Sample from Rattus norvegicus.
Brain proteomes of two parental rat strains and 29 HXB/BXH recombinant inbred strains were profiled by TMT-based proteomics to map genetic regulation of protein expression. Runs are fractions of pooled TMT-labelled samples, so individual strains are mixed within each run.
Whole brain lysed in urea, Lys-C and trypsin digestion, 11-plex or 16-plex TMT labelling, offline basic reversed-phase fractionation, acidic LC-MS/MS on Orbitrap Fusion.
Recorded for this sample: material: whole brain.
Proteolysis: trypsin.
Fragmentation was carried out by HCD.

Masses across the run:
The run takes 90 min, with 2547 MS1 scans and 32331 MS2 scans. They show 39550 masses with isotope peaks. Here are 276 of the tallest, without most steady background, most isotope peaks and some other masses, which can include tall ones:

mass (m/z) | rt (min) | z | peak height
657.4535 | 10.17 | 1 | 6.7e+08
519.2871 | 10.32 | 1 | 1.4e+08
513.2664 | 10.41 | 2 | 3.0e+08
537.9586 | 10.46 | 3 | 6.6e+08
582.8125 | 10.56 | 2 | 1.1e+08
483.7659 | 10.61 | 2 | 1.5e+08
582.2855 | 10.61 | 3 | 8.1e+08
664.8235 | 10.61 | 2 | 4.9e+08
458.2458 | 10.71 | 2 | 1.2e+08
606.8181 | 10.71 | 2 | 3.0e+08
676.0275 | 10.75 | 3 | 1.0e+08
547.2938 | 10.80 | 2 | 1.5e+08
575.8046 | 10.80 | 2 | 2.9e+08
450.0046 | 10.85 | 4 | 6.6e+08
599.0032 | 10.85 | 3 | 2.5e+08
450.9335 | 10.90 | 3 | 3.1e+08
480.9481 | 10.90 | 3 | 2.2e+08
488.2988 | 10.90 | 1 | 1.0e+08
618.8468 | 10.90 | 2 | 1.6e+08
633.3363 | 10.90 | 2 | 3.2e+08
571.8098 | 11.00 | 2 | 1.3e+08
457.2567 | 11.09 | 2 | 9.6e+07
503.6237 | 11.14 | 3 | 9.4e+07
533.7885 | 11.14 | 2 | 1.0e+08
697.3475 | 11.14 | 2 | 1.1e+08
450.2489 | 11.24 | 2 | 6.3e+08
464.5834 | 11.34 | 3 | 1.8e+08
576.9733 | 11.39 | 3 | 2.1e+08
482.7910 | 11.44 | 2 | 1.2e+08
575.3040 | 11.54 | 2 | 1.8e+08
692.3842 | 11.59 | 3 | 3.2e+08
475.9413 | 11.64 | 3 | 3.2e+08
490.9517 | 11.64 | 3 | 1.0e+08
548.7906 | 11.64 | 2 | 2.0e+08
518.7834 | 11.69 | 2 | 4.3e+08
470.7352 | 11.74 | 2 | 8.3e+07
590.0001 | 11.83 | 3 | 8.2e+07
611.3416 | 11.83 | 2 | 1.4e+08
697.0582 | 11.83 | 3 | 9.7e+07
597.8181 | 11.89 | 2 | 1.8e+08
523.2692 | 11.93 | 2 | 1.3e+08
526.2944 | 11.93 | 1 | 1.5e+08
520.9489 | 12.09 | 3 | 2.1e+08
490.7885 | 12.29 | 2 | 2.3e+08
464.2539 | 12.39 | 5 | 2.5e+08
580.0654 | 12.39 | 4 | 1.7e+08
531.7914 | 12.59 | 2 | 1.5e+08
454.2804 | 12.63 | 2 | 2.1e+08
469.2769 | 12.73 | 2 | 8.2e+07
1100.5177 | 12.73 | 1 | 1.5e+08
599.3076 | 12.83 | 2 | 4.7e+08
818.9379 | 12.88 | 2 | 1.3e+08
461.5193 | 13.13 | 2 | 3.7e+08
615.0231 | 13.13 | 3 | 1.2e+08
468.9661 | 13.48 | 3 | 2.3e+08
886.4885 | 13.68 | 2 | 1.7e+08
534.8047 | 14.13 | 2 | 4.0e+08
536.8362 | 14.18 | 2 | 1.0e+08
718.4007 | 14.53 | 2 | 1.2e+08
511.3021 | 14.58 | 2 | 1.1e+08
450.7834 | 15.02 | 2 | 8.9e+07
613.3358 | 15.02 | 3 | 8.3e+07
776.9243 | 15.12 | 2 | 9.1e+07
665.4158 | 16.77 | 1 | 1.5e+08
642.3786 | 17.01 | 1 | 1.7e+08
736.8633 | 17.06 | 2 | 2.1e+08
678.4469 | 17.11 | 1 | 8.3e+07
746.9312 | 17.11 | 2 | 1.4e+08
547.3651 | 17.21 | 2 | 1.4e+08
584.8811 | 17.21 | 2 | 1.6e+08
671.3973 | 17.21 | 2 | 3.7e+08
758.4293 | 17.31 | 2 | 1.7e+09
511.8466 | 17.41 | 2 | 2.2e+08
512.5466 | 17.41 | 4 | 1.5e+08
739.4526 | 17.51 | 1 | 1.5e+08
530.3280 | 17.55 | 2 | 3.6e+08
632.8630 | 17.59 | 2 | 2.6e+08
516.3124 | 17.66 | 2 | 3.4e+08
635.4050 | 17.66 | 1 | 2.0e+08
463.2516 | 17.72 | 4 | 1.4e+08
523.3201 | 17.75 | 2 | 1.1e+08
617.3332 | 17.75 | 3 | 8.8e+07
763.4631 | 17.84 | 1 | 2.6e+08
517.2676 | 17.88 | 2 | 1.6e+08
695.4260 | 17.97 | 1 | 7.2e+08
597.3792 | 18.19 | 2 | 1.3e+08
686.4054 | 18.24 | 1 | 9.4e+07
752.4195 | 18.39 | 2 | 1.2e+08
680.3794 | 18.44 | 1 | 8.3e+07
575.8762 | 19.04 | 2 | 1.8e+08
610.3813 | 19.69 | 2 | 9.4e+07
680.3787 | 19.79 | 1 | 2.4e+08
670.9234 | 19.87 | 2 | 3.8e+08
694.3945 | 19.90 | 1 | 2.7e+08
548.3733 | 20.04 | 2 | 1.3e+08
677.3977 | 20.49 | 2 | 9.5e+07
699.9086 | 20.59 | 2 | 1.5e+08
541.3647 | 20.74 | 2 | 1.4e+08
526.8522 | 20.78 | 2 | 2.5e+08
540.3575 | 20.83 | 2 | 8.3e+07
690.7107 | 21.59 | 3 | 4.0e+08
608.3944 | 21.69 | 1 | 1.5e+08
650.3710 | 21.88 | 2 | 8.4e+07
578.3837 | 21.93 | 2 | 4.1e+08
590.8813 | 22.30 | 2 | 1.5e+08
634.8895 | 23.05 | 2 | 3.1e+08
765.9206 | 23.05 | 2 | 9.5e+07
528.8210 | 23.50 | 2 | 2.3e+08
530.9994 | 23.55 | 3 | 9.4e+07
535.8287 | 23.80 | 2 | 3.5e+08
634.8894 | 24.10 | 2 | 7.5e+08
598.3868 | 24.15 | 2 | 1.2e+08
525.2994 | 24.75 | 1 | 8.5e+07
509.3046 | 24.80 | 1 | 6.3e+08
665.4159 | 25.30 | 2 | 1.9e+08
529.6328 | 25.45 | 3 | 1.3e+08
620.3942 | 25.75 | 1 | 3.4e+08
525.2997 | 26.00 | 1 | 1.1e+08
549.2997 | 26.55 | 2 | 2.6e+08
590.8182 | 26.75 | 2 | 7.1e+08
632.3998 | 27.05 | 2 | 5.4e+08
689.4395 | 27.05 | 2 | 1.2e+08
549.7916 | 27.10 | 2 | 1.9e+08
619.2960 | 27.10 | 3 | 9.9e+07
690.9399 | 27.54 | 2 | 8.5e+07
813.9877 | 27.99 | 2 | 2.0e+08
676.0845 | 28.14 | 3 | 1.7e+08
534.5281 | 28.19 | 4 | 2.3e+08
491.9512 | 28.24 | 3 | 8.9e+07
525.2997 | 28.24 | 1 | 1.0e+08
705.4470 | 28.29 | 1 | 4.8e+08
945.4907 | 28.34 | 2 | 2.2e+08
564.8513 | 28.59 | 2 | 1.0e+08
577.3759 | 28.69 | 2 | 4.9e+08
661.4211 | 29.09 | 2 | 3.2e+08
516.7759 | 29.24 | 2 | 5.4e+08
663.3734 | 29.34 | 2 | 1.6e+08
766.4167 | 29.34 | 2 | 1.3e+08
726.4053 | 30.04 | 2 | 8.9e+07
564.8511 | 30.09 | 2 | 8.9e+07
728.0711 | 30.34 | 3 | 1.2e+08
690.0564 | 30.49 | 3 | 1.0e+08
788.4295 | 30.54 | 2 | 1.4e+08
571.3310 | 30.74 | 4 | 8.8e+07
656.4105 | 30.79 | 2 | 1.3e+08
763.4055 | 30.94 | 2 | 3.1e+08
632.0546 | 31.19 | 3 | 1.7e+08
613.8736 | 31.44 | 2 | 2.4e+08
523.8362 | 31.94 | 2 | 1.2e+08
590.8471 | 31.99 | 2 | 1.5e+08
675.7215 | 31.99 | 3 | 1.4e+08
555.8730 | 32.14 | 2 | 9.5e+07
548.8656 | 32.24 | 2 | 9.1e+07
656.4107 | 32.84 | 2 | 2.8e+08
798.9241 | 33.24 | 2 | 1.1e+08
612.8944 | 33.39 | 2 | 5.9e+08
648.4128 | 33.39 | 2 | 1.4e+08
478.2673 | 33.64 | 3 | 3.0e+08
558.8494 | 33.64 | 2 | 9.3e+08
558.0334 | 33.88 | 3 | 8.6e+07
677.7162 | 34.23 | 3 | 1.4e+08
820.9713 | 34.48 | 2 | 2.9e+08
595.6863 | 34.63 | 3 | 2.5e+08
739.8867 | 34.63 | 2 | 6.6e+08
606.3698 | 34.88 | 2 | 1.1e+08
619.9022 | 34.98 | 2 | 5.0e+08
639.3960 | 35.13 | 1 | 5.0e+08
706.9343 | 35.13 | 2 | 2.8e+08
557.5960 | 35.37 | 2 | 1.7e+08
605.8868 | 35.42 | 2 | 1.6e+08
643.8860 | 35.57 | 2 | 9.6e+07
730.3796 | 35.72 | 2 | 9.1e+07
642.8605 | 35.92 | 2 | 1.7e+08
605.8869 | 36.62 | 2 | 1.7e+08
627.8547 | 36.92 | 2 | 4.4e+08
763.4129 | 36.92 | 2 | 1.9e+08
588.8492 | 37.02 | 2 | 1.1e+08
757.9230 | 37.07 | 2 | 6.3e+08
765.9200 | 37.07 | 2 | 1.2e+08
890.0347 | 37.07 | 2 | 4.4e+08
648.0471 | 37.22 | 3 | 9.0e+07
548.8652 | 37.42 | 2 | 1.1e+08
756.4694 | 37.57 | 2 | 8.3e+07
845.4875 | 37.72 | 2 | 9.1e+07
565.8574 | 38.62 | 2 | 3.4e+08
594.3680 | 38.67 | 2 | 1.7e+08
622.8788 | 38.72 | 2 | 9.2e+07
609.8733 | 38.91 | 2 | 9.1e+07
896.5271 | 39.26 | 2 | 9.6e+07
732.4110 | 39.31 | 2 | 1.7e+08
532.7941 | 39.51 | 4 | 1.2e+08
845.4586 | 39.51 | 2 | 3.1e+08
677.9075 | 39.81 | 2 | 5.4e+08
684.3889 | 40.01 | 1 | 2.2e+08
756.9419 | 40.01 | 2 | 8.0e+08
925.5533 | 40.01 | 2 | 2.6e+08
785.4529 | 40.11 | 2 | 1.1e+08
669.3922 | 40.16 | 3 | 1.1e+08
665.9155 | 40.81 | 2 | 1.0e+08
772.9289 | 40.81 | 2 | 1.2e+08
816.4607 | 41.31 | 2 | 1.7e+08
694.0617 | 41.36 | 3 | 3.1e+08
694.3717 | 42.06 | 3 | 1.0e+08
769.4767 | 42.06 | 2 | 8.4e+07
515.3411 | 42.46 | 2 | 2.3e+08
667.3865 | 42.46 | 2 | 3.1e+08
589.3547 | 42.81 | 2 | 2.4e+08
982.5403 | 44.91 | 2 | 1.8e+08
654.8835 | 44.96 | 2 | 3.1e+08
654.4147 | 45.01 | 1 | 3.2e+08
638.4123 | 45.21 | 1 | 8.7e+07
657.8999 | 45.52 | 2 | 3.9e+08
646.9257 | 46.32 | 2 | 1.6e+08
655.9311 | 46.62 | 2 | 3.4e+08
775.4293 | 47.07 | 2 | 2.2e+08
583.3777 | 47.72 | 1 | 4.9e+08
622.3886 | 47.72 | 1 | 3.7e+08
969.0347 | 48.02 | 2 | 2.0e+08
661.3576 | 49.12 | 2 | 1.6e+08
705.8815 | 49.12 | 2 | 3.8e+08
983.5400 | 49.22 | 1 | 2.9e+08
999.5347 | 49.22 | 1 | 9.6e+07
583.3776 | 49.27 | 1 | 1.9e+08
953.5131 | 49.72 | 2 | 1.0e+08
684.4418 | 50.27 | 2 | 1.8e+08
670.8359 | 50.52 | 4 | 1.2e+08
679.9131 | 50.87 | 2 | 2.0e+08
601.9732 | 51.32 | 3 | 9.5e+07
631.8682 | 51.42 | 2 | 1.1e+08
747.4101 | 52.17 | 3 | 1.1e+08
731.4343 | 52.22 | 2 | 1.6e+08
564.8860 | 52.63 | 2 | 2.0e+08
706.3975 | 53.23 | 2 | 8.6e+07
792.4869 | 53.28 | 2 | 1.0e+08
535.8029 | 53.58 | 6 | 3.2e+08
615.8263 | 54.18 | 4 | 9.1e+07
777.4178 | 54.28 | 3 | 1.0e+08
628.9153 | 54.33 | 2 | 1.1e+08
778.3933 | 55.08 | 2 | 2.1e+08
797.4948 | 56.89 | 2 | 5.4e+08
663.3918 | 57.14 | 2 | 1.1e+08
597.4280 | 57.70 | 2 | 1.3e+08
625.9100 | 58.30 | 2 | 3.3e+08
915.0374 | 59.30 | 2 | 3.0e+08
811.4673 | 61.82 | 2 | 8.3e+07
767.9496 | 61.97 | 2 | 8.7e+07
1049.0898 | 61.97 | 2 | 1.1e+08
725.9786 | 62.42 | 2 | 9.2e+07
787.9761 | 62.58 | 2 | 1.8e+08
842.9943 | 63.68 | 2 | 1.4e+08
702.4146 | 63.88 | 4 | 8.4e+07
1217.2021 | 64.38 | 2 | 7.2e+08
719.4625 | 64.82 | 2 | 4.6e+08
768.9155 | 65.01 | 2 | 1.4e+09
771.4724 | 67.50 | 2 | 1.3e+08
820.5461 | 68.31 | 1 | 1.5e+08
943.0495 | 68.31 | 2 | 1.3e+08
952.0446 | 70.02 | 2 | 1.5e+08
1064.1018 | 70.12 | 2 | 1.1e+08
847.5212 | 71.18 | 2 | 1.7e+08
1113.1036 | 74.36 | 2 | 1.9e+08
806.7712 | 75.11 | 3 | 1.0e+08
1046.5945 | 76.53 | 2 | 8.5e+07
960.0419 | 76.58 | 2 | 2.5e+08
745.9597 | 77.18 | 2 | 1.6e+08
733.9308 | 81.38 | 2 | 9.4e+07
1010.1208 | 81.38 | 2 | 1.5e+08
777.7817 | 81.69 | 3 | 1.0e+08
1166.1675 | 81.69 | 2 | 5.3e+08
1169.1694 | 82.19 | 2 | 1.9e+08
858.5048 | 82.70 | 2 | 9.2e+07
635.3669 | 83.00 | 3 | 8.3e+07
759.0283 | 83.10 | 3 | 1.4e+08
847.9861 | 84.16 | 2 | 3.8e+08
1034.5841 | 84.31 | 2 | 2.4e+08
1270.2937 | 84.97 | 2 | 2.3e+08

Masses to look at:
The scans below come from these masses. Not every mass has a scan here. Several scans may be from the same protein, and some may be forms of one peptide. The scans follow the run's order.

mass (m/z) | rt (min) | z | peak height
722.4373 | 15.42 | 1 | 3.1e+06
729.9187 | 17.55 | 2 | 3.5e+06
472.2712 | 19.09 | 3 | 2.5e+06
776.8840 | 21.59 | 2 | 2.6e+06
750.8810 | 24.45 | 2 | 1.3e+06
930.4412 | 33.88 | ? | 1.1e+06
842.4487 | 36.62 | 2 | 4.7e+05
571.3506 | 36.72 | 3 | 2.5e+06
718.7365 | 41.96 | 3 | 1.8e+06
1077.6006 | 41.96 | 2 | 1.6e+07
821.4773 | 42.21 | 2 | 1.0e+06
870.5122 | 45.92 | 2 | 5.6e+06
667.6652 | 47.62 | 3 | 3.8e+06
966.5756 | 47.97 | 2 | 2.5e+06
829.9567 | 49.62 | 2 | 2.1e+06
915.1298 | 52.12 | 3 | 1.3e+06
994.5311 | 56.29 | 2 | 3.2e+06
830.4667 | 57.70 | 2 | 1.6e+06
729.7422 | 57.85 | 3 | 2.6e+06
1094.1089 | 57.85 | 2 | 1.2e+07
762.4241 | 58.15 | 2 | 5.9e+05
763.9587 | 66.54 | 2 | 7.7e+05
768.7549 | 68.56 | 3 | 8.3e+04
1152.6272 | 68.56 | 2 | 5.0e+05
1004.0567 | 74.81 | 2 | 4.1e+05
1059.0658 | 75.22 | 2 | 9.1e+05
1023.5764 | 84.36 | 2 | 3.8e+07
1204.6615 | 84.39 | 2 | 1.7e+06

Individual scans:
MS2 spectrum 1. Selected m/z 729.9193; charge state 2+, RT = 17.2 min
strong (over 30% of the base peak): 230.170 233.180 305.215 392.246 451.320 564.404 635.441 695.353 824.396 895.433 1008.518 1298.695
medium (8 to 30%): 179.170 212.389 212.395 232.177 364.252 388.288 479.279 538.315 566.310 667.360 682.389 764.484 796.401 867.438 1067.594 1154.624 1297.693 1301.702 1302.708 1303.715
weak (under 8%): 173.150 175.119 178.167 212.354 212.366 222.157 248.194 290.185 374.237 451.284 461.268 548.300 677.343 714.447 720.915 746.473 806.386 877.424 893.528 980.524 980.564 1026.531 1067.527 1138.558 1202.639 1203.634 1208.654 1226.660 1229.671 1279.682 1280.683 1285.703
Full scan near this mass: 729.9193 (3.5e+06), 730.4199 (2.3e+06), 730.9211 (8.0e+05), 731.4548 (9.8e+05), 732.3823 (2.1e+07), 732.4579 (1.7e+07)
Fragment assignments: [(451.320, "y1 +K(+304.21)"), (564.404, "y2 +L"), (635.441, "y3 +A"), (764.484, "y4 +E"), (893.528, "y5 +E"), (980.564, "y6 +S"), (1067.594, "y7 +S"), (392.246, "b1 +(+304.21)-S"), (479.279, "b2 +S"), (566.310, "b3 +S"), (695.353, "b4 +E"), (824.396, "b5 +E"), (895.433, "b6 +A"), (1008.518, "b7 +L"), (746.473, "y4-H2O"), (374.237, "y4-NH3(2+)"), (461.268, "b2-H2O"), (548.300, "b3-H2O"), (677.343, "b4-H2O"), (806.386, "b5-H2O"), (877.424, "b6-H2O"), (364.252, "a1"), (451.284, "a2"), (538.315, "a3"), (667.360, "a4"), (796.401, "a5"), (867.438, "a6"), (980.524, "a7"), (720.915, "precursor-H2O(2+)"), (305.215, "whole tag")]
Call: (+304.21)-SSSEEALK(+304.21)
Chance of being right: 99%

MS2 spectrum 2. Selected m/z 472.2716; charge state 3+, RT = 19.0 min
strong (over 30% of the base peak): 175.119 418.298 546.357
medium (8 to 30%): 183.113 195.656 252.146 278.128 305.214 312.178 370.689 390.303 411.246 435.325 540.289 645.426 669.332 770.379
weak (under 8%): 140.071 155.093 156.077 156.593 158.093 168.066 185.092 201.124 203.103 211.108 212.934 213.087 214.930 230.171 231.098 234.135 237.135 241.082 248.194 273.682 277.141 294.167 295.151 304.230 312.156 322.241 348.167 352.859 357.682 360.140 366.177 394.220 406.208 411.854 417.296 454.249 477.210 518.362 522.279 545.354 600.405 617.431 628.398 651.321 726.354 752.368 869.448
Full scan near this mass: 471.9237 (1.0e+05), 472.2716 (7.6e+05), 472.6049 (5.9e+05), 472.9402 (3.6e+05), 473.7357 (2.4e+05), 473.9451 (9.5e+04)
Fragment assignments: [(175.119, "y1 +R"), (312.178, "y2 +H"), (156.593, "y2(2+)"), (411.246, "y3 +V"), (540.289, "y4 +E"), (669.332, "y5 +E"), (770.379, "y6 +T"), (869.448, "y7 +V"), (418.298, "b1 +(+304.21)-I"), (546.357, "b2 +Q"), (645.426, "b3 +V"), (158.093, "y1-NH3"), (294.167, "y2-H2O"), (295.151, "y2-NH3"), (394.220, "y3-NH3"), (522.279, "y4-H2O"), (651.321, "y5-H2O"), (752.368, "y6-H2O"), (628.398, "b3-NH3"), (390.303, "a1"), (518.362, "a2"), (617.431, "a3"), (183.113, "int. VT-H2O"), (201.124, "int. VT"), (203.103, "int. TE-CO"), (213.087, "int. TE-H2O"), (231.098, "int. TE"), (237.135, "int. VH"), (348.167, "int. EVH-H2O"), (360.140, "int. TEE"), (366.177, "int. EVH"), (305.214, "whole tag")]
Call: (+304.21)-IQVTEEVHR
Chance of being right: 99%

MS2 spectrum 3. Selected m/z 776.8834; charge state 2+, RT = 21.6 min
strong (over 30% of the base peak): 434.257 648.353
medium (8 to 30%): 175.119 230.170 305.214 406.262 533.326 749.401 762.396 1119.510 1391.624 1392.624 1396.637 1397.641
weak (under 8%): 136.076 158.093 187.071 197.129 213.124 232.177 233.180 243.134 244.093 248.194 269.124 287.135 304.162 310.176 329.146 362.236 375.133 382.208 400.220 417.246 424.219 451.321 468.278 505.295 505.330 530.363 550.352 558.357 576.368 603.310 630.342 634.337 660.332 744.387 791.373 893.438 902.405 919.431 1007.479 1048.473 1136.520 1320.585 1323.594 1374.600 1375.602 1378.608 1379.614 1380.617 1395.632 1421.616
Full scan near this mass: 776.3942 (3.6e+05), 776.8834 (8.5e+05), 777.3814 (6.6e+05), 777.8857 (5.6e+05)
Fragment assignments: [(175.119, "y1 +R"), (304.162, "y2 +E"), (417.246, "y3 +L"), (603.310, "y5 +GE"), (660.332, "y6 +G"), (791.373, "y7 +M"), (919.431, "y8 +Q"), (1048.473, "y9 +E"), (1119.510, "y10 +A"), (434.257, "b1 +(+304.21)-E"), (505.295, "b2 +A"), (634.337, "b3 +E"), (762.396, "b4 +Q"), (893.438, "b5 +M"), (1007.479, "b7 +GG"), (1136.520, "b8 +E"), (158.093, "y1-NH3"), (287.135, "y2-NH3"), (400.220, "y3-NH3"), (902.405, "y8-NH3"), (744.387, "b4-H2O"), (406.262, "a1"), (244.093, "int. GGE"), (329.146, "int. AEQ"), (375.133, "int. MGGE"), (305.214, "whole tag")]
Call: (+304.21)-EAEQMGGELER
Chance of being right: 99%

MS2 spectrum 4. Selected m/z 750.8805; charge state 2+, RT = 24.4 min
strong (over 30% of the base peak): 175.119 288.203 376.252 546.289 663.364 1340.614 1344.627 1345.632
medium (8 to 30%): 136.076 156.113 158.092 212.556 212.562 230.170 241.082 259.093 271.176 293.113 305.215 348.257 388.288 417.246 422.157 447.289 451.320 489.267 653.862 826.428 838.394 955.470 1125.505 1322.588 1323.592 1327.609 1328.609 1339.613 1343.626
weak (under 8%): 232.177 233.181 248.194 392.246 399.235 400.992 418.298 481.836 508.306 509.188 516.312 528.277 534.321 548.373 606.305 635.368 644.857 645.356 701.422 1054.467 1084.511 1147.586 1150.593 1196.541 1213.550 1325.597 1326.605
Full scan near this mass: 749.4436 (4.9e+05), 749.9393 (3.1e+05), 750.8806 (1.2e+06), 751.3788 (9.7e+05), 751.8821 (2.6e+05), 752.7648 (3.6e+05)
Fragment assignments: [(175.119, "y1 +R"), (288.203, "y2 +I"), (417.246, "y3 +E"), (546.289, "y4 +E"), (838.394, "y6 +YE"), (1054.467, "y8 +SE"), (1125.505, "y9 +A"), (376.252, "b1 +(+304.21)-A"), (447.289, "b2 +A"), (534.321, "b3 +S"), (663.364, "b4 +E"), (826.428, "b5 +Y"), (955.470, "b6 +E"), (1084.511, "b7 +E"), (1213.550, "b8 +E"), (158.092, "y1-NH3"), (271.176, "y2-NH3"), (399.235, "y3-H2O"), (528.277, "y4-H2O"), (516.312, "b3-H2O"), (645.356, "b4-H2O"), (348.257, "a1"), (635.368, "a4"), (241.082, "int. EE-H2O"), (259.093, "int. EE"), (293.113, "int. EY"), (422.157, "int. EYE"), (509.188, "int. SEYE"), (136.076, "immonium Y"), (305.215, "whole tag")]
Call: (+304.21)-AASEYEEEIR
Chance of being right: 99%

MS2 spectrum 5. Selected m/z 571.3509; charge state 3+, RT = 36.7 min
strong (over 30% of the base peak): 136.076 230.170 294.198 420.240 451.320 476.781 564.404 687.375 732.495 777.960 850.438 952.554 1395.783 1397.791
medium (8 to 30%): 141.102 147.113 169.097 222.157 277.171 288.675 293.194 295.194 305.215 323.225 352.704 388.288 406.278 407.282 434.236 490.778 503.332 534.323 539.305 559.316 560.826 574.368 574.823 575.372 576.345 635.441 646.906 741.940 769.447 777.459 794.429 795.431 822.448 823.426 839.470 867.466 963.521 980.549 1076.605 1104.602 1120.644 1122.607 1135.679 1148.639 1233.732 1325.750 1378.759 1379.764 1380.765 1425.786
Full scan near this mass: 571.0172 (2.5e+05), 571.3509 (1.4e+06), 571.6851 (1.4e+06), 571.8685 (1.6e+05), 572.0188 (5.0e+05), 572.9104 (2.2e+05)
Fragment assignments: [(451.320, "y1 +K(+304.21)"), (564.404, "y2 +I"), (635.441, "y3 +A"), (732.495, "y4 +P"), (646.906, "y8(2+)"), (420.240, "b1 +(+304.21)-D"), (576.345, "b2 +R"), (288.675, "b2(2+)"), (352.704, "b3(2+) +Q"), (867.466, "b4 +Y"), (434.236, "b4(2+)"), (980.549, "b5 +L"), (490.778, "b5(2+)"), (539.305, "b6(2+) +P"), (1148.639, "b7 +A"), (574.823, "b7(2+)"), (559.316, "b2-NH3"), (687.375, "b3-NH3"), (850.438, "b4-NH3"), (963.521, "b5-NH3"), (839.470, "a4"), (952.554, "a5"), (1120.644, "a7"), (141.102, "int. PA-CO"), (169.097, "int. PA"), (136.076, "immonium Y"), (305.215, "whole tag")]
Call: (+304.21)-DRQYLPAIK(+304.21)
Chance of being right: 99%

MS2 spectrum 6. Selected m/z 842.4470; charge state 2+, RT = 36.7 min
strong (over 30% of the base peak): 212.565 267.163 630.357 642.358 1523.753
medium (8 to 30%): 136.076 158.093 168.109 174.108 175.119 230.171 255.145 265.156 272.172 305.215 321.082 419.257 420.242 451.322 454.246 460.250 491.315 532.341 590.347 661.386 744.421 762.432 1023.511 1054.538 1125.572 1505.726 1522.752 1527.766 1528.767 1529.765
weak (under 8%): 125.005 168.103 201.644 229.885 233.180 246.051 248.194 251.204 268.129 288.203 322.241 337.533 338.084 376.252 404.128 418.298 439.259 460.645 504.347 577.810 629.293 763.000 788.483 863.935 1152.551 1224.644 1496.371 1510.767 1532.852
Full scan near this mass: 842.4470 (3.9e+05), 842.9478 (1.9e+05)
Fragment assignments: [(175.119, "y1 +R"), (272.172, "y2 +P"), (460.250, "y4 +TS"), (630.357, "y6 +AV"), (1023.511, "y9 +TYE"), (1152.551, "y10 +E"), (419.257, "b1 +(+304.21)-N"), (532.341, "b2 +L"), (661.386, "b3 +E"), (762.432, "b4 +T"), (1054.538, "b6 +YE"), (1125.572, "b7 +A"), (1224.644, "b8 +V"), (158.093, "y1-NH3"), (255.145, "y2-NH3"), (744.421, "b4-H2O"), (504.347, "a2"), (136.076, "immonium Y"), (305.215, "whole tag")]
Call: (+304.21)-NLETYEAVTSPR
Chance of being right: 99%

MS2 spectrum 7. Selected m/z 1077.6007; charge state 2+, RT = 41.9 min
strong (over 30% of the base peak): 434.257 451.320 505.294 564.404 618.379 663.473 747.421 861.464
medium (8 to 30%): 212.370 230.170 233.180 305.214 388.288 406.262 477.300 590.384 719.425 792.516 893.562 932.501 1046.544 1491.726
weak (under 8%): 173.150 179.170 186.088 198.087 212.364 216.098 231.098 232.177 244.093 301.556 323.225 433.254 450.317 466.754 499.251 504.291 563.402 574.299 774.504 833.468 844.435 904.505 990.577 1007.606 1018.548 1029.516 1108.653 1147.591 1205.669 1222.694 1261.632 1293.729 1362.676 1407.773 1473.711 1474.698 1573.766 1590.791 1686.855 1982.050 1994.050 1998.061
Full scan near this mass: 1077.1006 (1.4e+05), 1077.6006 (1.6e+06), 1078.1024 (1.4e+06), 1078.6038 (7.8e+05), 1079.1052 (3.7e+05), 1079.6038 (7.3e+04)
Fragment assignments: [(451.320, "y1 +K(+304.21)"), (564.404, "y2 +L"), (663.473, "y3 +V"), (792.516, "y4 +E"), (893.562, "y5 +T"), (1007.606, "y6 +N"), (1108.653, "y7 +T"), (1222.694, "y8 +N"), (1293.729, "y9 +A"), (1407.773, "y10 +N"), (434.257, "b1 +(+304.21)-E"), (505.294, "b2 +A"), (618.379, "b3 +L"), (747.421, "b4 +E"), (861.464, "b5 +N"), (932.501, "b6 +A"), (1046.544, "b7 +N"), (1147.591, "b8 +T"), (1261.632, "b9 +N"), (1362.676, "b10 +T"), (1491.726, "b11 +E"), (1590.791, "b12 +V"), (774.504, "y4-H2O"), (990.577, "y6-NH3"), (1205.669, "y8-NH3"), (844.435, "b5-NH3"), (1029.516, "b7-NH3"), (1473.711, "b11-H2O"), (1474.698, "b11-NH3"), (1573.766, "b12-NH3"), (1686.855, "b13-NH3"), (406.262, "a1"), (477.300, "a2"), (590.384, "a3"), (719.425, "a4"), (833.468, "a5"), (904.505, "a6"), (1018.548, "a7"), (186.088, "int. NA"), (198.087, "int. NT-H2O"), (216.098, "int. NT"), (231.098, "int. TE"), (244.093, "int. EN"), (305.214, "whole tag")]
Call: (+304.21)-EALENANTNTEVLK(+304.21)
Chance of being right: 99%

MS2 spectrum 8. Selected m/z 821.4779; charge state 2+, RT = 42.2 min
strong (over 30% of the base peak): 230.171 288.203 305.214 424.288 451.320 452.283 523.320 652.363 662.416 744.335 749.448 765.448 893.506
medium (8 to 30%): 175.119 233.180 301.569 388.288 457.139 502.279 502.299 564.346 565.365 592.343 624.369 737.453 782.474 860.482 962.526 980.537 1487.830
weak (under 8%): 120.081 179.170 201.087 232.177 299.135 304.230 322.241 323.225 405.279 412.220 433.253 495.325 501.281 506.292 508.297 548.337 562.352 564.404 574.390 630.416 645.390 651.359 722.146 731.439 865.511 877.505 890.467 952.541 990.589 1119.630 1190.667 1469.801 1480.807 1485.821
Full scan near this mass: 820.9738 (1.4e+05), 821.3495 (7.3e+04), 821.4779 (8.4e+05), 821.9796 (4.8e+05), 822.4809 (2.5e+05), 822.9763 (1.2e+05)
Fragment assignments: [(451.320, "y1 +K(+304.21)"), (565.365, "y2 +N"), (662.416, "y3 +P"), (749.448, "y4 +S"), (877.505, "y5 +Q"), (990.589, "y6 +L"), (1119.630, "y7 +E"), (1190.667, "y8 +A"), (452.283, "b1 +(+304.21)-F"), (523.320, "b2 +A"), (652.363, "b3 +E"), (765.448, "b4 +L"), (893.506, "b5 +Q"), (980.537, "b6 +S"), (548.337, "y2-NH3"), (645.390, "y3-NH3"), (731.439, "y4-H2O"), (860.482, "y5-NH3"), (962.526, "b6-H2O"), (424.288, "a1"), (495.325, "a2"), (624.369, "a3"), (737.453, "a4"), (865.511, "a5"), (952.541, "a6"), (201.087, "int. AE"), (299.135, "int. SPN"), (120.081, "immonium F"), (305.214, "whole tag")]
Call: (+304.21)-FAELQSPNK(+304.21)
Chance of being right: 99%

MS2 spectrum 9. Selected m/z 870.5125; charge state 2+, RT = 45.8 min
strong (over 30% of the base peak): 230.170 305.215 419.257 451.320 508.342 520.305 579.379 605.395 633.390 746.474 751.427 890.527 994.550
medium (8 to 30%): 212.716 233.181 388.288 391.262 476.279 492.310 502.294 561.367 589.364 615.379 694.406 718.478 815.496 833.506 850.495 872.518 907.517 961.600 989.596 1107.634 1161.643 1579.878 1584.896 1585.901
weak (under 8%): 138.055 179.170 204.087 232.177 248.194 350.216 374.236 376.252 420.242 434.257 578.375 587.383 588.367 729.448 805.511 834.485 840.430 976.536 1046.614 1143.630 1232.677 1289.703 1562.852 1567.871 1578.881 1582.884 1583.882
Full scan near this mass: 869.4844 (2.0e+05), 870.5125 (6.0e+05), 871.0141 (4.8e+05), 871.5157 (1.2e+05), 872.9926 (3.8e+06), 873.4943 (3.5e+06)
Fragment assignments: [(451.320, "y1 +K(+304.21)"), (508.342, "y2 +G"), (579.379, "y3 +A"), (694.406, "y4 +D"), (751.427, "y5 +G"), (850.495, "y6 +V"), (907.517, "y7 +G"), (994.550, "y8 +S"), (1107.634, "y9 +L"), (419.257, "b1 +(+304.21)-N"), (520.305, "b2 +T"), (633.390, "b3 +L"), (746.474, "b4 +L"), (833.506, "b5 +S"), (890.527, "b6 +G"), (989.596, "b7 +V"), (1046.614, "b8 +G"), (1161.643, "b9 +D"), (1232.677, "b10 +A"), (1289.703, "b11 +G"), (561.367, "y3-H2O"), (976.536, "y8-H2O"), (502.294, "b2-H2O"), (615.379, "b3-H2O"), (729.448, "b4-NH3"), (815.496, "b5-H2O"), (872.518, "b6-H2O"), (1143.630, "b9-H2O"), (391.262, "a1"), (492.310, "a2"), (605.395, "a3"), (718.478, "a4"), (805.511, "a5"), (961.600, "a7"), (305.215, "whole tag")]
Call: (+304.21)-NTLLSGVGDAGK(+304.21)
Chance of being right: 99%

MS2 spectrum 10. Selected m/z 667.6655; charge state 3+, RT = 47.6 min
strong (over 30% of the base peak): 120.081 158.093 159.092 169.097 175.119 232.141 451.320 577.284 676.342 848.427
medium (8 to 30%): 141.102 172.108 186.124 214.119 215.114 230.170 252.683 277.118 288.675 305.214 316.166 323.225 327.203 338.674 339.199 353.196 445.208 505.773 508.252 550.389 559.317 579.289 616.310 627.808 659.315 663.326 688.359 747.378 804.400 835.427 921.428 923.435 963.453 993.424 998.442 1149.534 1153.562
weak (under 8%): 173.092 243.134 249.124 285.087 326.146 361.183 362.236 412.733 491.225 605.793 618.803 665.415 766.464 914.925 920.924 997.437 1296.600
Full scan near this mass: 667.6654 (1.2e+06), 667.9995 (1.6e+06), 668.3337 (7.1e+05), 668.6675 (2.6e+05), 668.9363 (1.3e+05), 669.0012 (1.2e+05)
Fragment assignments: [(175.119, "y1 +R"), (232.141, "y2 +G"), (361.183, "y3 +E"), (508.252, "y4 +F"), (579.289, "y5 +A"), (676.342, "y6 +P"), (338.674, "y6(2+)"), (747.378, "y7 +A"), (848.427, "y8 +T"), (963.453, "y9 +D"), (1149.534, "y10 +W"), (1296.600, "y11 +F"), (288.675, "b2(2+) +(+304.21)-RD"), (353.196, "b3(2+) +E"), (1153.562, "b6 +FWD"), (577.284, "b6(2+)"), (627.808, "b7(2+) +T"), (663.326, "b8(2+) +A"), (158.093, "y1-NH3"), (215.114, "y2-NH3"), (491.225, "y4-NH3"), (659.315, "y6-NH3"), (559.317, "b2-NH3"), (688.359, "b3-NH3"), (835.427, "b4-NH3"), (618.803, "b7-H2O(2+)"), (141.102, "int. AP-CO"), (169.097, "int. AP"), (173.092, "int. TA"), (249.124, "int. EF-CO"), (277.118, "int. EF"), (316.166, "int. PAF"), (445.208, "int. PAFE"), (120.081, "immonium F"), (159.092, "immonium W"), (305.214, "whole tag")]
Call: (+304.21)-RDEFWDTAPAFEGR
Chance of being right: 99%

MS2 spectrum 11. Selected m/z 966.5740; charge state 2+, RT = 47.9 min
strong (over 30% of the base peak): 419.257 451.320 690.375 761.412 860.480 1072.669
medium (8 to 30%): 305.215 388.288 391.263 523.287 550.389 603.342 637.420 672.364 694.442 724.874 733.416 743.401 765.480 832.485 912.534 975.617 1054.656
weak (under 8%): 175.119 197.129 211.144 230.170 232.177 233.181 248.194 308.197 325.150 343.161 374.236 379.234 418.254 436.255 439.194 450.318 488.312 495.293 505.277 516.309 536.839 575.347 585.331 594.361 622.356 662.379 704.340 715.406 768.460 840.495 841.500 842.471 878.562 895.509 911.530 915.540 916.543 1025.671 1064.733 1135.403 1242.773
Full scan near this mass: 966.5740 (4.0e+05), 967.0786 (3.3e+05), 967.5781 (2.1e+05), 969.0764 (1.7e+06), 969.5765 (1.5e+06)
Fragment assignments: [(451.320, "y1 +K(+304.21)"), (550.389, "y2 +V"), (637.420, "y3 +S"), (694.442, "y4 +G"), (765.480, "y5 +A"), (878.562, "y6 +L"), (975.617, "y7 +P"), (488.312, "y7(2+)"), (1072.669, "y8 +P"), (536.839, "y8(2+)"), (1242.773, "y10 +AV"), (419.257, "b1 +(+304.21)-N"), (516.309, "b2 +P"), (603.342, "b3 +S"), (690.375, "b4 +S"), (761.412, "b5 +A"), (860.480, "b6 +V"), (1054.656, "y8-H2O"), (585.331, "b3-H2O"), (672.364, "b4-H2O"), (743.401, "b5-H2O"), (842.471, "b6-H2O"), (391.263, "a1"), (575.347, "a3"), (662.379, "a4"), (733.416, "a5"), (832.485, "a6"), (197.129, "int. VP"), (211.144, "int. PL"), (308.197, "int. PPL"), (343.161, "int. PSSA"), (379.234, "int. PPLA"), (436.255, "int. PPLAG"), (523.287, "int. PPLAGS"), (305.215, "whole tag")]
Call: (+304.21)-NPSSAVPPLAGSVK(+304.21)
Chance of being right: 99%

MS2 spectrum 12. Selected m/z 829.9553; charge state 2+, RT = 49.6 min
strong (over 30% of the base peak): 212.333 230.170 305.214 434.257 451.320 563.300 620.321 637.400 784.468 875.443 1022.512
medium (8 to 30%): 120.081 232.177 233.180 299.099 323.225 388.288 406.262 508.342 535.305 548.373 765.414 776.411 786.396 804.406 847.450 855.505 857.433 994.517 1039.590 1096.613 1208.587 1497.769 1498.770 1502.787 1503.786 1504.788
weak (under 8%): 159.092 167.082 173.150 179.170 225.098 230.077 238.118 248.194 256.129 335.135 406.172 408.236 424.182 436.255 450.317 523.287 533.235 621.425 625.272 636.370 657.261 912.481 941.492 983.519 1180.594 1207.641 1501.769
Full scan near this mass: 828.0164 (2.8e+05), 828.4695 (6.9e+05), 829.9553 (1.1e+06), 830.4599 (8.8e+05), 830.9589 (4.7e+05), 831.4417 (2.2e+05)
Fragment assignments: [(451.320, "y1 +K(+304.21)"), (637.400, "y2 +W"), (784.468, "y3 +F"), (855.505, "y4 +A"), (1039.590, "y6 +PS"), (1096.613, "y7 +G"), (434.257, "b1 +(+304.21)-E"), (563.300, "b2 +E"), (620.321, "b3 +G"), (804.406, "b5 +PS"), (875.443, "b6 +A"), (1022.512, "b7 +F"), (1208.587, "b8 +W"), (1207.641, "y8-H2O"), (786.396, "b5-H2O"), (857.433, "b6-H2O"), (406.262, "a1"), (535.305, "a2"), (776.411, "a5"), (847.450, "a6"), (994.517, "a7"), (1180.594, "a8"), (238.118, "int. PSA-H2O"), (256.129, "int. PSA"), (120.081, "immonium F"), (159.092, "immonium W"), (305.214, "whole tag")]
Call: (+304.21)-EEGPSAFWK(+304.21)
Chance of being right: 99%

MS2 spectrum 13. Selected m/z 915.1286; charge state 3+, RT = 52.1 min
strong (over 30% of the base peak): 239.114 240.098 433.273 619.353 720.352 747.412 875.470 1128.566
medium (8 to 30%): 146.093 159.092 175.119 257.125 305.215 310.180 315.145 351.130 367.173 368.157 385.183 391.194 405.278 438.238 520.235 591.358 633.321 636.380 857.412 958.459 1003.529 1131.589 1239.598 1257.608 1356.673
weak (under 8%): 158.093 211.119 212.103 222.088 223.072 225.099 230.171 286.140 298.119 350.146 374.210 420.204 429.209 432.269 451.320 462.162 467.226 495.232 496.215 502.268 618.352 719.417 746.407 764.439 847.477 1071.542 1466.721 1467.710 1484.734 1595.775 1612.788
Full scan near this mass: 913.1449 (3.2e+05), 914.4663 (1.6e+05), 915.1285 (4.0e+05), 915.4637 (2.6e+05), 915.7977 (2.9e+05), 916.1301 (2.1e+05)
Fragment assignments: [(175.119, "y1 +R"), (391.194, "y3 +SE"), (520.235, "y4 +E"), (633.321, "y5 +L"), (720.352, "y6 +S"), (857.412, "y7 +H"), (429.209, "y7(2+)"), (958.459, "y8 +T"), (1071.542, "y9 +L"), (1128.566, "y10 +G"), (1257.608, "y11 +E"), (1356.673, "y12 +V"), (1484.734, "y13 +Q"), (1612.788, "y14 +Q"), (433.273, "b1 +(+304.21)-Q"), (619.353, "b2 +W"), (747.412, "b3 +Q"), (875.470, "b4 +Q"), (1003.529, "b5 +Q"), (1131.589, "b6 +Q"), (158.093, "y1-NH3"), (420.204, "y7-H2O(2+)"), (1239.598, "y11-H2O"), (1466.721, "y13-H2O"), (1467.710, "y13-NH3"), (1595.775, "y14-NH3"), (405.278, "a1"), (591.358, "a2"), (719.417, "a3"), (847.477, "a4"), (211.119, "int. TH-CO"), (225.099, "int. HS"), (239.114, "int. TH"), (257.125, "int. QQ"), (286.140, "int. VEG"), (315.145, "int. WQ"), (385.183, "int. QQQ"), (467.226, "int. HSLE"), (159.092, "immonium W"), (305.215, "whole tag")]
Call: (+304.21)-QWQQQQQQVEGLTHSLESER
Chance of being right: 99%

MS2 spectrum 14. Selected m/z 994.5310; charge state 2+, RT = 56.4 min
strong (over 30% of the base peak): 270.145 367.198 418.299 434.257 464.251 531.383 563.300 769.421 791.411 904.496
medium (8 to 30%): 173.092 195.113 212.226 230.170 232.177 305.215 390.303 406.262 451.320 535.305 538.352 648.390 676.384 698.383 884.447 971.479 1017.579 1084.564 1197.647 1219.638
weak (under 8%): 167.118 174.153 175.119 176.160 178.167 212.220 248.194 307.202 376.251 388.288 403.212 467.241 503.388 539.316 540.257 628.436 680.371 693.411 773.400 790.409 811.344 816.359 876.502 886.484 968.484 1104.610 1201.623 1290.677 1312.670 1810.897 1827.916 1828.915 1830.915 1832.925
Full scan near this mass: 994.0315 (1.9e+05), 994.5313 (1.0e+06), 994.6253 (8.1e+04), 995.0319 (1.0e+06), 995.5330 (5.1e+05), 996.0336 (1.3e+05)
Fragment assignments: [(451.320, "y1 +K(+304.21)"), (538.352, "y2 +S"), (698.383, "y3 +C(+57.02)"), (769.421, "y4 +A"), (884.447, "y5 +D"), (971.479, "y6 +S"), (1084.564, "y7 +L"), (1197.647, "y8 +I"), (1312.670, "y9 +D"), (434.257, "b1 +(+304.21)-E"), (563.300, "b2 +E"), (676.384, "b3 +I"), (791.411, "b4 +D"), (904.496, "b5 +I"), (1017.579, "b6 +L"), (1104.610, "b7 +S"), (1219.638, "b8 +D"), (1290.677, "b9 +A"), (680.371, "y3-H2O"), (773.400, "b4-H2O"), (886.484, "b5-H2O"), (1201.623, "b8-H2O"), (406.262, "a1"), (535.305, "a2"), (648.390, "a3"), (876.502, "a5"), (305.215, "whole tag")]
Call: (+304.21)-EEIDILSDAC(+57.02)SK(+304.21)
Chance of being right: 99%

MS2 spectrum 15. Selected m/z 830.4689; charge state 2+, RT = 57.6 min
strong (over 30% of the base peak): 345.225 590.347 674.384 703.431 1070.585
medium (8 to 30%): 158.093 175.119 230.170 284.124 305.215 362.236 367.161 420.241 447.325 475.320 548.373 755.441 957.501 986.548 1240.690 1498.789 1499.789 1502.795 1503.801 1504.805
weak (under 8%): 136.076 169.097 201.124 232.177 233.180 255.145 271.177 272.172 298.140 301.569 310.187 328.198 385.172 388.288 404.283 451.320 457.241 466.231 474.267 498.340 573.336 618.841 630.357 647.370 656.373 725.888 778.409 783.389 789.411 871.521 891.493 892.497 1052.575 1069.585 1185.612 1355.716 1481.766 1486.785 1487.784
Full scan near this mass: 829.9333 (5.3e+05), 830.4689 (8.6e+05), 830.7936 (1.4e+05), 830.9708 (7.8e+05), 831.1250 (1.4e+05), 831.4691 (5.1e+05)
Fragment assignments: [(175.119, "y1 +R"), (345.225, "y3 +GL"), (474.267, "y4 +E"), (573.336, "y5 +V"), (674.384, "y6 +T"), (789.411, "y7 +D"), (957.501, "y9 +PA"), (1070.585, "y10 +L"), (1185.612, "y11 +D"), (362.236, "b1 +(+304.21)-G"), (475.320, "b2 +I"), (590.347, "b3 +D"), (703.431, "b4 +L"), (871.521, "b6 +PA"), (986.548, "b7 +D"), (158.093, "y1-NH3"), (271.177, "y2-NH3"), (328.198, "y3-NH3"), (457.241, "y4-NH3"), (656.373, "y6-H2O"), (1052.575, "y10-H2O"), (1069.585, "b8-H2O"), (447.325, "a2"), (169.097, "int. PA"), (201.124, "int. TV"), (284.124, "int. PAD"), (385.172, "int. PADT"), (305.215, "whole tag")]
Call: (+304.21)-GIDLPADTVEGLR
Chance of being right: 99%

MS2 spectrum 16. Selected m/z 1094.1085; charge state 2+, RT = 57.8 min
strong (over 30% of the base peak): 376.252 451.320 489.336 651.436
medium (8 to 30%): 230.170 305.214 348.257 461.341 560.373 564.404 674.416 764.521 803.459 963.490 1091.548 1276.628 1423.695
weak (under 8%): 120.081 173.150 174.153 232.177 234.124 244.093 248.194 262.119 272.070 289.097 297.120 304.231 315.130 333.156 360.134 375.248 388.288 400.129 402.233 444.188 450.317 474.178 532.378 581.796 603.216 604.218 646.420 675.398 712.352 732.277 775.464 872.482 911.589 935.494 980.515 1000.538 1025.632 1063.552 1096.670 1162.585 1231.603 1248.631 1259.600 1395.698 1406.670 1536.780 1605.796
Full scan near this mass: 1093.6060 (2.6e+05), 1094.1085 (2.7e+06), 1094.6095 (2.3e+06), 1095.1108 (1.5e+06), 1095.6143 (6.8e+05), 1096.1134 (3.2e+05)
Fragment assignments: [(451.320, "y1 +K(+304.21)"), (564.404, "y2 +I"), (651.436, "y3 +S"), (764.521, "y4 +I"), (911.589, "y5 +F"), (1025.632, "y6 +N"), (1096.670, "y7 +A"), (376.252, "b1 +(+304.21)-A"), (489.336, "b2 +I"), (560.373, "b3 +A"), (674.416, "b4 +N"), (803.459, "b5 +E"), (963.490, "b6 +C(+57.02)"), (1091.548, "b7 +Q"), (1162.585, "b8 +A"), (1276.628, "b9 +N"), (1423.695, "b10 +F"), (1536.780, "b11 +I"), (1259.600, "b9-NH3"), (1406.670, "b10-NH3"), (1605.796, "b12-H2O"), (348.257, "a1"), (461.341, "a2"), (532.378, "a3"), (646.420, "a4"), (775.464, "a5"), (935.494, "a6"), (1063.552, "a7"), (1248.631, "a9"), (1395.698, "a10"), (234.124, "int. NF-CO"), (244.093, "int. NE"), (262.119, "int. NF"), (289.097, "int. C(+57.02)Q"), (297.120, "int. ANE-H2O"), (315.130, "int. ANE"), (333.156, "int. ANF"), (360.134, "int. C(+57.02)QA"), (474.178, "int. C(+57.02)QAN"), (120.081, "immonium F"), (305.214, "whole tag")]
Call: (+304.21)-AIANEC(+57.02)QANFISIK(+304.21)
Chance of being right: 99%

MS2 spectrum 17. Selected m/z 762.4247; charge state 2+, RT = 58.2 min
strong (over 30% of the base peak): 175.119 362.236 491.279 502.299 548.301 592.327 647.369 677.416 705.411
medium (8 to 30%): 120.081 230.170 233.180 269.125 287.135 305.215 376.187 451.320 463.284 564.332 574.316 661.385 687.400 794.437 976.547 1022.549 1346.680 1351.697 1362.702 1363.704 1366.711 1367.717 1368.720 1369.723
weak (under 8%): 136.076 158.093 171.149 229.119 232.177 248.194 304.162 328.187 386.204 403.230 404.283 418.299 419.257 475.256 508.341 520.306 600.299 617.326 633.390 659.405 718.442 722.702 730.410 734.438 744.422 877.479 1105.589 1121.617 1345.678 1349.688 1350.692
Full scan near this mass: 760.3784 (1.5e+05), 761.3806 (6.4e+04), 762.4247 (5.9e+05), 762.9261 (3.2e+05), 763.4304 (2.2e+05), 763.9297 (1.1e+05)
Fragment assignments: [(175.119, "y1 +R"), (304.162, "y2 +E"), (403.230, "y3 +V"), (502.299, "y4 +V"), (617.326, "y5 +D"), (730.410, "y6 +L"), (877.479, "y7 +F"), (976.547, "y8 +V"), (1105.589, "y9 +E"), (419.257, "b1 +(+304.21)-N"), (548.301, "b2 +E"), (647.369, "b3 +V"), (794.437, "b4 +F"), (1022.549, "b6 +LD"), (1121.617, "b7 +V"), (158.093, "y1-NH3"), (287.135, "y2-NH3"), (386.204, "y3-NH3"), (600.299, "y5-NH3"), (520.306, "a2"), (328.187, "int. LDV"), (376.187, "int. EVF"), (475.256, "int. VFLD"), (120.081, "immonium F"), (305.215, "whole tag")]
Call: (+304.21)-NEVFLDVVER
Chance of being right: 99%

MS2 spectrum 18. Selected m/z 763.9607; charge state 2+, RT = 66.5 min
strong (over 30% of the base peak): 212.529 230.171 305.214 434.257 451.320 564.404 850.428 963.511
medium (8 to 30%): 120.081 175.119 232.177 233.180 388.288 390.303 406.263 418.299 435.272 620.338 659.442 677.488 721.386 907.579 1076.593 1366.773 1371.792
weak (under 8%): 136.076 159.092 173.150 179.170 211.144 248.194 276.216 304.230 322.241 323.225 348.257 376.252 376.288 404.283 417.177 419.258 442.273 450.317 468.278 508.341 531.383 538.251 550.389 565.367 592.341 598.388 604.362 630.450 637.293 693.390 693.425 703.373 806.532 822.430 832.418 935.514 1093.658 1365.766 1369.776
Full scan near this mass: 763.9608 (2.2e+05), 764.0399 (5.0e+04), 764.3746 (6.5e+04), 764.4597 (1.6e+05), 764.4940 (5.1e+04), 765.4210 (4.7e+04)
Fragment assignments: [(451.320, "y1 +K(+304.21)"), (564.404, "y2 +L"), (677.488, "y3 +L"), (806.532, "y4 +E"), (907.579, "y5 +T"), (1093.658, "y6 +W"), (434.257, "b1 +(+304.21)-E"), (620.338, "b2 +W"), (721.386, "b3 +T"), (850.428, "b4 +E"), (963.511, "b5 +L"), (1076.593, "b6 +L"), (703.373, "b3-H2O"), (832.418, "b4-H2O"), (406.263, "a1"), (592.341, "a2"), (693.390, "a3"), (822.430, "a4"), (935.514, "a5"), (417.177, "int. WTE"), (159.092, "immonium W"), (305.214, "whole tag")]
Call: (+304.21)-EWTELLK(+304.21)
Chance of being right: 99%

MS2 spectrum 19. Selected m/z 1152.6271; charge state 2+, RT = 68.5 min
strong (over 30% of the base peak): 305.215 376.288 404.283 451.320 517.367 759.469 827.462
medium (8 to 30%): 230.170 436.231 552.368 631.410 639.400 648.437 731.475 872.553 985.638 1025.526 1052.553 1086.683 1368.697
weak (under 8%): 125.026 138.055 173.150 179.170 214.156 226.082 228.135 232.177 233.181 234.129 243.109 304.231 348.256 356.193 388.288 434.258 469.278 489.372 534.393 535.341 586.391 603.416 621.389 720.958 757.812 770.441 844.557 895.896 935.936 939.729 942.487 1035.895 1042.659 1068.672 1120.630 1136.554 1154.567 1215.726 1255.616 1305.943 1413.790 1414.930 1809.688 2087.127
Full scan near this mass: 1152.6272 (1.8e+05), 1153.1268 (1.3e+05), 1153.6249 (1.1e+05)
Fragment assignments: [(451.320, "y1 +K(+304.21)"), (552.368, "y2 +T"), (639.400, "y3 +S"), (770.441, "y4 +M"), (827.462, "y5 +G"), (942.487, "y6 +D"), (404.283, "b1 +(+304.21)-V"), (517.367, "b2 +I"), (631.410, "b3 +N"), (759.469, "b4 +Q"), (872.553, "b5 +I"), (985.638, "b6 +L"), (1086.683, "b7 +T"), (1215.726, "b8 +E"), (535.341, "y2-NH3"), (621.389, "y3-H2O"), (1025.526, "y7-CH4SO"), (1154.567, "y8-CH4SO"), (1255.616, "y9-CH4SO"), (1368.697, "y10-CH4SO"), (1068.672, "b7-H2O"), (1413.790, "b10-CH4SO"), (376.288, "a1"), (489.372, "a2"), (603.416, "a3"), (731.475, "a4"), (844.557, "a5"), (1120.630, "precursor-CH4SO(2+)"), (228.135, "int. IN"), (243.109, "int. NQ"), (356.193, "int. INQ"), (469.278, "int. INQI"), (305.215, "whole tag")]
Call: (+304.21)-VINQILTEM(+15.99)DGMSTK(+304.21)
Chance of being right: 99%

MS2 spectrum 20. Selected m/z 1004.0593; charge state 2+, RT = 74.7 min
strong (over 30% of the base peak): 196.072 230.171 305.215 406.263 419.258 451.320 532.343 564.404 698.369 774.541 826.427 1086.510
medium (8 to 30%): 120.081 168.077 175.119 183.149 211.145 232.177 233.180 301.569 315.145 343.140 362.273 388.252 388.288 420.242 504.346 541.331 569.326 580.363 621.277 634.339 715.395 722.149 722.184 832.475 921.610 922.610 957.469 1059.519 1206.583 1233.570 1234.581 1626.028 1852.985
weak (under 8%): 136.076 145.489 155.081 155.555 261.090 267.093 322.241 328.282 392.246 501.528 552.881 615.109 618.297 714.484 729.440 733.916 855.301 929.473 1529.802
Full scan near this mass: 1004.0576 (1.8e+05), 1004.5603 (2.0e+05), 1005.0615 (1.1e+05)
Fragment assignments: [(451.320, "y1 +K(+304.21)"), (564.404, "y2 +L"), (774.541, "y4 +PL"), (921.610, "y5 +F"), (406.263, "b1 +(+304.21)-T"), (569.326, "b2 +Y"), (698.369, "b3 +E"), (826.427, "b4 +Q"), (957.469, "b5 +M"), (1086.510, "b6 +E"), (1233.570, "b7 +F"), (541.331, "a2"), (929.473, "a5"), (183.149, "int. PL-CO"), (211.145, "int. PL"), (261.090, "int. ME"), (120.081, "immonium F"), (136.076, "immonium Y"), (305.215, "whole tag"), (922.610, "y5 M+1"), (1234.581, "b7 M+1")]
Call: (+304.21)-TYEQMEFPLLK(+304.21)
Chance of being right: 99%

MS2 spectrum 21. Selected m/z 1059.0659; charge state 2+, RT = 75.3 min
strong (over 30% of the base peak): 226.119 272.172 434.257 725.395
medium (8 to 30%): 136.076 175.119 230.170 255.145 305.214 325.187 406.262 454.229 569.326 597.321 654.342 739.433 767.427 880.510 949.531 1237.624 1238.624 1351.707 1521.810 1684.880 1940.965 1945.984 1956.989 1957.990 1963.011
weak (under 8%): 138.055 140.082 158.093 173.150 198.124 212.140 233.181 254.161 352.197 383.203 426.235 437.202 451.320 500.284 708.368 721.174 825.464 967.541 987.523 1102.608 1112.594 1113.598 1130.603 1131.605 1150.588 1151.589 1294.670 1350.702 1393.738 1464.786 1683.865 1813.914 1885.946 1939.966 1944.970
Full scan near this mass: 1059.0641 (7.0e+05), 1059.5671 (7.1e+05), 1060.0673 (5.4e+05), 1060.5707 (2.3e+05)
Fragment assignments: [(175.119, "y1 +R"), (272.172, "y2 +P"), (500.284, "y4 +VE"), (725.395, "y6 +PQ"), (987.523, "y8 +YV"), (1150.588, "y9 +Y"), (1237.624, "y10 +S"), (1350.702, "y11 +L"), (1683.865, "y14 +YGL"), (434.257, "b1 +(+304.21)-E"), (597.321, "b2 +Y"), (654.342, "b3 +G"), (767.427, "b4 +L"), (880.510, "b5 +L"), (967.541, "b6 +S"), (1130.603, "b7 +Y"), (158.093, "y1-NH3"), (254.161, "y2-H2O"), (255.145, "y2-NH3"), (383.203, "y3-H2O"), (708.368, "y6-NH3"), (949.531, "b6-H2O"), (1112.594, "b7-H2O"), (406.262, "a1"), (569.326, "a2"), (739.433, "a4"), (1102.608, "a7"), (198.124, "int. PQ-CO"), (226.119, "int. PQ"), (325.187, "int. VPQ"), (454.229, "int. PQVE"), (136.076, "immonium Y"), (305.214, "whole tag"), (1113.598, "b7-H2O M+1"), (1131.605, "b7 M+1"), (1151.589, "y9 M+1"), (1238.624, "y10 M+1")]
Call: (+304.21)-EYGLLSYYVPQVEPR
Chance of being right: 99%

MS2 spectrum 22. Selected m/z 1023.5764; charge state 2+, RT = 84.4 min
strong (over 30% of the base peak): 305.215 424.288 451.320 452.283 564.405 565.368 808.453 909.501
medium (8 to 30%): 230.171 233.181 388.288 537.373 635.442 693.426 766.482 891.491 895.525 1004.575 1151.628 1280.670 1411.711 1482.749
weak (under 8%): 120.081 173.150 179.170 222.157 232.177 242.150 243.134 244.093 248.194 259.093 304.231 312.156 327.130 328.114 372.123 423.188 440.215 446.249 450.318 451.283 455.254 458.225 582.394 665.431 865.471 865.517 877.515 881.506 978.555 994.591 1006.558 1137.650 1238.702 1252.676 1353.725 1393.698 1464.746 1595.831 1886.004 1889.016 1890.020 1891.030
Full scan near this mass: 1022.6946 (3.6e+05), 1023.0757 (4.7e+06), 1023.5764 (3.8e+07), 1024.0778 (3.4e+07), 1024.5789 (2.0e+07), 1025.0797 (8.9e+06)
Fragment assignments: [(451.320, "y1 +K(+304.21)"), (564.405, "y2 +L"), (635.442, "y3 +A"), (766.482, "y4 +M"), (895.525, "y5 +E"), (1137.650, "y7 +IE"), (1238.702, "y8 +T"), (1353.725, "y9 +D"), (452.283, "b1 +(+304.21)-F"), (565.368, "b2 +L"), (693.426, "b3 +Q"), (808.453, "b4 +D"), (909.501, "b5 +T"), (1151.628, "b7 +IE"), (1280.670, "b8 +E"), (1411.711, "b9 +M"), (1482.749, "b10 +A"), (1595.831, "b11 +L"), (877.515, "y5-H2O"), (1006.558, "y6-H2O"), (891.491, "b5-H2O"), (1004.575, "b6-H2O"), (1393.698, "b9-H2O"), (1464.746, "b10-H2O"), (424.288, "a1"), (537.373, "a2"), (665.431, "a3"), (881.506, "a5"), (1252.676, "a8"), (242.150, "int. LQ"), (243.134, "int. IE"), (244.093, "int. QD"), (259.093, "int. EE"), (458.225, "int. LQDT"), (120.081, "immonium F"), (305.215, "whole tag")]
Call: (+304.21)-FLQDTIEEMALK(+304.21)
Chance of being right: 99%

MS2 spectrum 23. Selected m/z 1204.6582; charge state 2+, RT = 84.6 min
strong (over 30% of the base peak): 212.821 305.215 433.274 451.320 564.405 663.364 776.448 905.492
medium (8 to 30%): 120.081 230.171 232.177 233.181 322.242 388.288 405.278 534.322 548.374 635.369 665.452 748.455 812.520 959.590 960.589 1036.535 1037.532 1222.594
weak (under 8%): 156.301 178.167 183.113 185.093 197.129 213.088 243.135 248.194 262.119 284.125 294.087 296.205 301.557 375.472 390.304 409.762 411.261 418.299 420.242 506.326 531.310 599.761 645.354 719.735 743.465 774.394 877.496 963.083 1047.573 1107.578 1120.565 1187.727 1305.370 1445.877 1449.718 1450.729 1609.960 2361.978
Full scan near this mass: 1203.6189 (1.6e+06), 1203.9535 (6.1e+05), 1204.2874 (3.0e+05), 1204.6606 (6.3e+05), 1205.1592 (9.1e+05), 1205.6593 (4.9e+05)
Fragment assignments: [(451.320, "y1 +K(+304.21)"), (564.405, "y2 +L"), (665.452, "y3 +T"), (812.520, "y4 +F"), (959.590, "y5 +F"), (433.274, "b1 +(+304.21)-Q"), (534.322, "b2 +T"), (663.364, "b3 +E"), (776.448, "b4 +L"), (905.492, "b5 +E"), (1036.535, "b6 +M"), (1107.578, "b7 +A"), (1222.594, "b8 +D"), (1449.718, "b10 +LN"), (645.354, "b3-H2O"), (405.278, "a1"), (506.326, "a2"), (635.369, "a3"), (748.455, "a4"), (877.496, "a5"), (243.135, "int. EL"), (262.119, "int. NF"), (120.081, "immonium F"), (305.215, "whole tag"), (1450.729, "b10 M+1")]
Call: (+304.21)-QTELEMADLNFFTLK(+304.21)
Chance of being right: 99%

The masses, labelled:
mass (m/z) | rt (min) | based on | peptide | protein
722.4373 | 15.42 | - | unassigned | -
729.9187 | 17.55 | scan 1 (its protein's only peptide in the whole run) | (+304.21)-SSSEEALK(+304.21) | Ciapin1 (rests on one peptide)
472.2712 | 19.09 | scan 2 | (+304.21)-IQVTEEVHR | Adcy1
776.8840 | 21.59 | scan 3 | (+304.21)-EAEQMGGELER | Numa1
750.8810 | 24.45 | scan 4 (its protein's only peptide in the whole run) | (+304.21)-AASEYEEEIR | Slmap (rests on one peptide)
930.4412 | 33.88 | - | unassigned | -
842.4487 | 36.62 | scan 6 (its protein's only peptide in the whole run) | (+304.21)-NLETYEAVTSPR | Pgghg (rests on one peptide)
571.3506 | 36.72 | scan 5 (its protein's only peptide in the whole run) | (+304.21)-DRQYLPAIK(+304.21) | Fga (rests on one peptide)
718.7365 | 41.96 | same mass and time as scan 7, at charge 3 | (+304.21)-EALENANTNTEVLK(+304.21) | Chmp4b
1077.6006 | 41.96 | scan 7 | (+304.21)-EALENANTNTEVLK(+304.21) | Chmp4b
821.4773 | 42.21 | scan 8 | (+304.21)-FAELQSPNK(+304.21) | Cndp2
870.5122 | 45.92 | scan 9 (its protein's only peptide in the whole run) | (+304.21)-NTLLSGVGDAGK(+304.21) | Map7d2 (rests on one peptide)
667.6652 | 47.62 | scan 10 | (+304.21)-RDEFWDTAPAFEGR | Ubtd2
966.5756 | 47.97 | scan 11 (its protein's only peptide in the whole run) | (+304.21)-NPSSAVPPLAGSVK(+304.21) | Lmo7 (rests on one peptide)
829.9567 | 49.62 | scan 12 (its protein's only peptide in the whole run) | (+304.21)-EEGPSAFWK(+304.21) | Slc25a12 (rests on one peptide)
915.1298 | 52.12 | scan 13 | (+304.21)-QWQQQQQQVEGLTHSLESER | Numa1
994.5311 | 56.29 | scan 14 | (+304.21)-EEIDILSDAC(+57.02)SK(+304.21) | Letm1
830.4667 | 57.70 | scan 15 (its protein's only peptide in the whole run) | (+304.21)-GIDLPADTVEGLR | Ada (rests on one peptide)
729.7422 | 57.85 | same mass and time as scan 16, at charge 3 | (+304.21)-AIANEC(+57.02)QANFISIK(+304.21) | Vcp
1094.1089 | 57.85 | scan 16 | (+304.21)-AIANEC(+57.02)QANFISIK(+304.21) | Vcp
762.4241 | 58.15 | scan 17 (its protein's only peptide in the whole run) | (+304.21)-NEVFLDVVER | Ap4m1 (rests on one peptide)
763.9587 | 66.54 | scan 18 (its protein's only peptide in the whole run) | (+304.21)-EWTELLK(+304.21) | Otud7a (rests on one peptide)
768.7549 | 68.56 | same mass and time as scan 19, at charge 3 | (+304.21)-VINQILTEM(+15.99)DGMSTK(+304.21) | Vcp
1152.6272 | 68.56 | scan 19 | (+304.21)-VINQILTEM(+15.99)DGMSTK(+304.21) | Vcp
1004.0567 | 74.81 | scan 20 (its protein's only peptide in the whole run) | (+304.21)-TYEQMEFPLLK(+304.21) | Adnp (rests on one peptide)
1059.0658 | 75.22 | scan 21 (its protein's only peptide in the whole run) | (+304.21)-EYGLLSYYVPQVEPR | Mrps18b (rests on one peptide)
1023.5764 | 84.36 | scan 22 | (+304.21)-FLQDTIEEMALK(+304.21) | Letm1
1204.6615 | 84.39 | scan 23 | (+304.21)-QTELEMADLNFFTLK(+304.21) | Adcy1

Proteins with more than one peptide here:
- Scans 2 and 23: 2 peptides of Adenylate cyclase type 1 (Adcy1, A0ABK0LB28). These scans cover residues 576-590 and 1017-1025 of its 1119 residues.
- Scans 3 and 13: 2 peptides of Nuclear mitotic apparatus protein 1 (Numa1, F1LW91). These scans cover residues 960-970 and 1129-1148 of its 2106 residues.
- Scans 14 and 22: 2 peptides of Mitochondrial proton/calcium exchanger protein (Letm1, Q5XIN6). These scans cover residues 262-273 and 542-553 of its 739 residues.
- Scans 16 and 19: 2 peptides of Transitional endoplasmic reticulum ATPase (Vcp, P46462). These scans cover residues 530-543 and 600-614 of its 806 residues.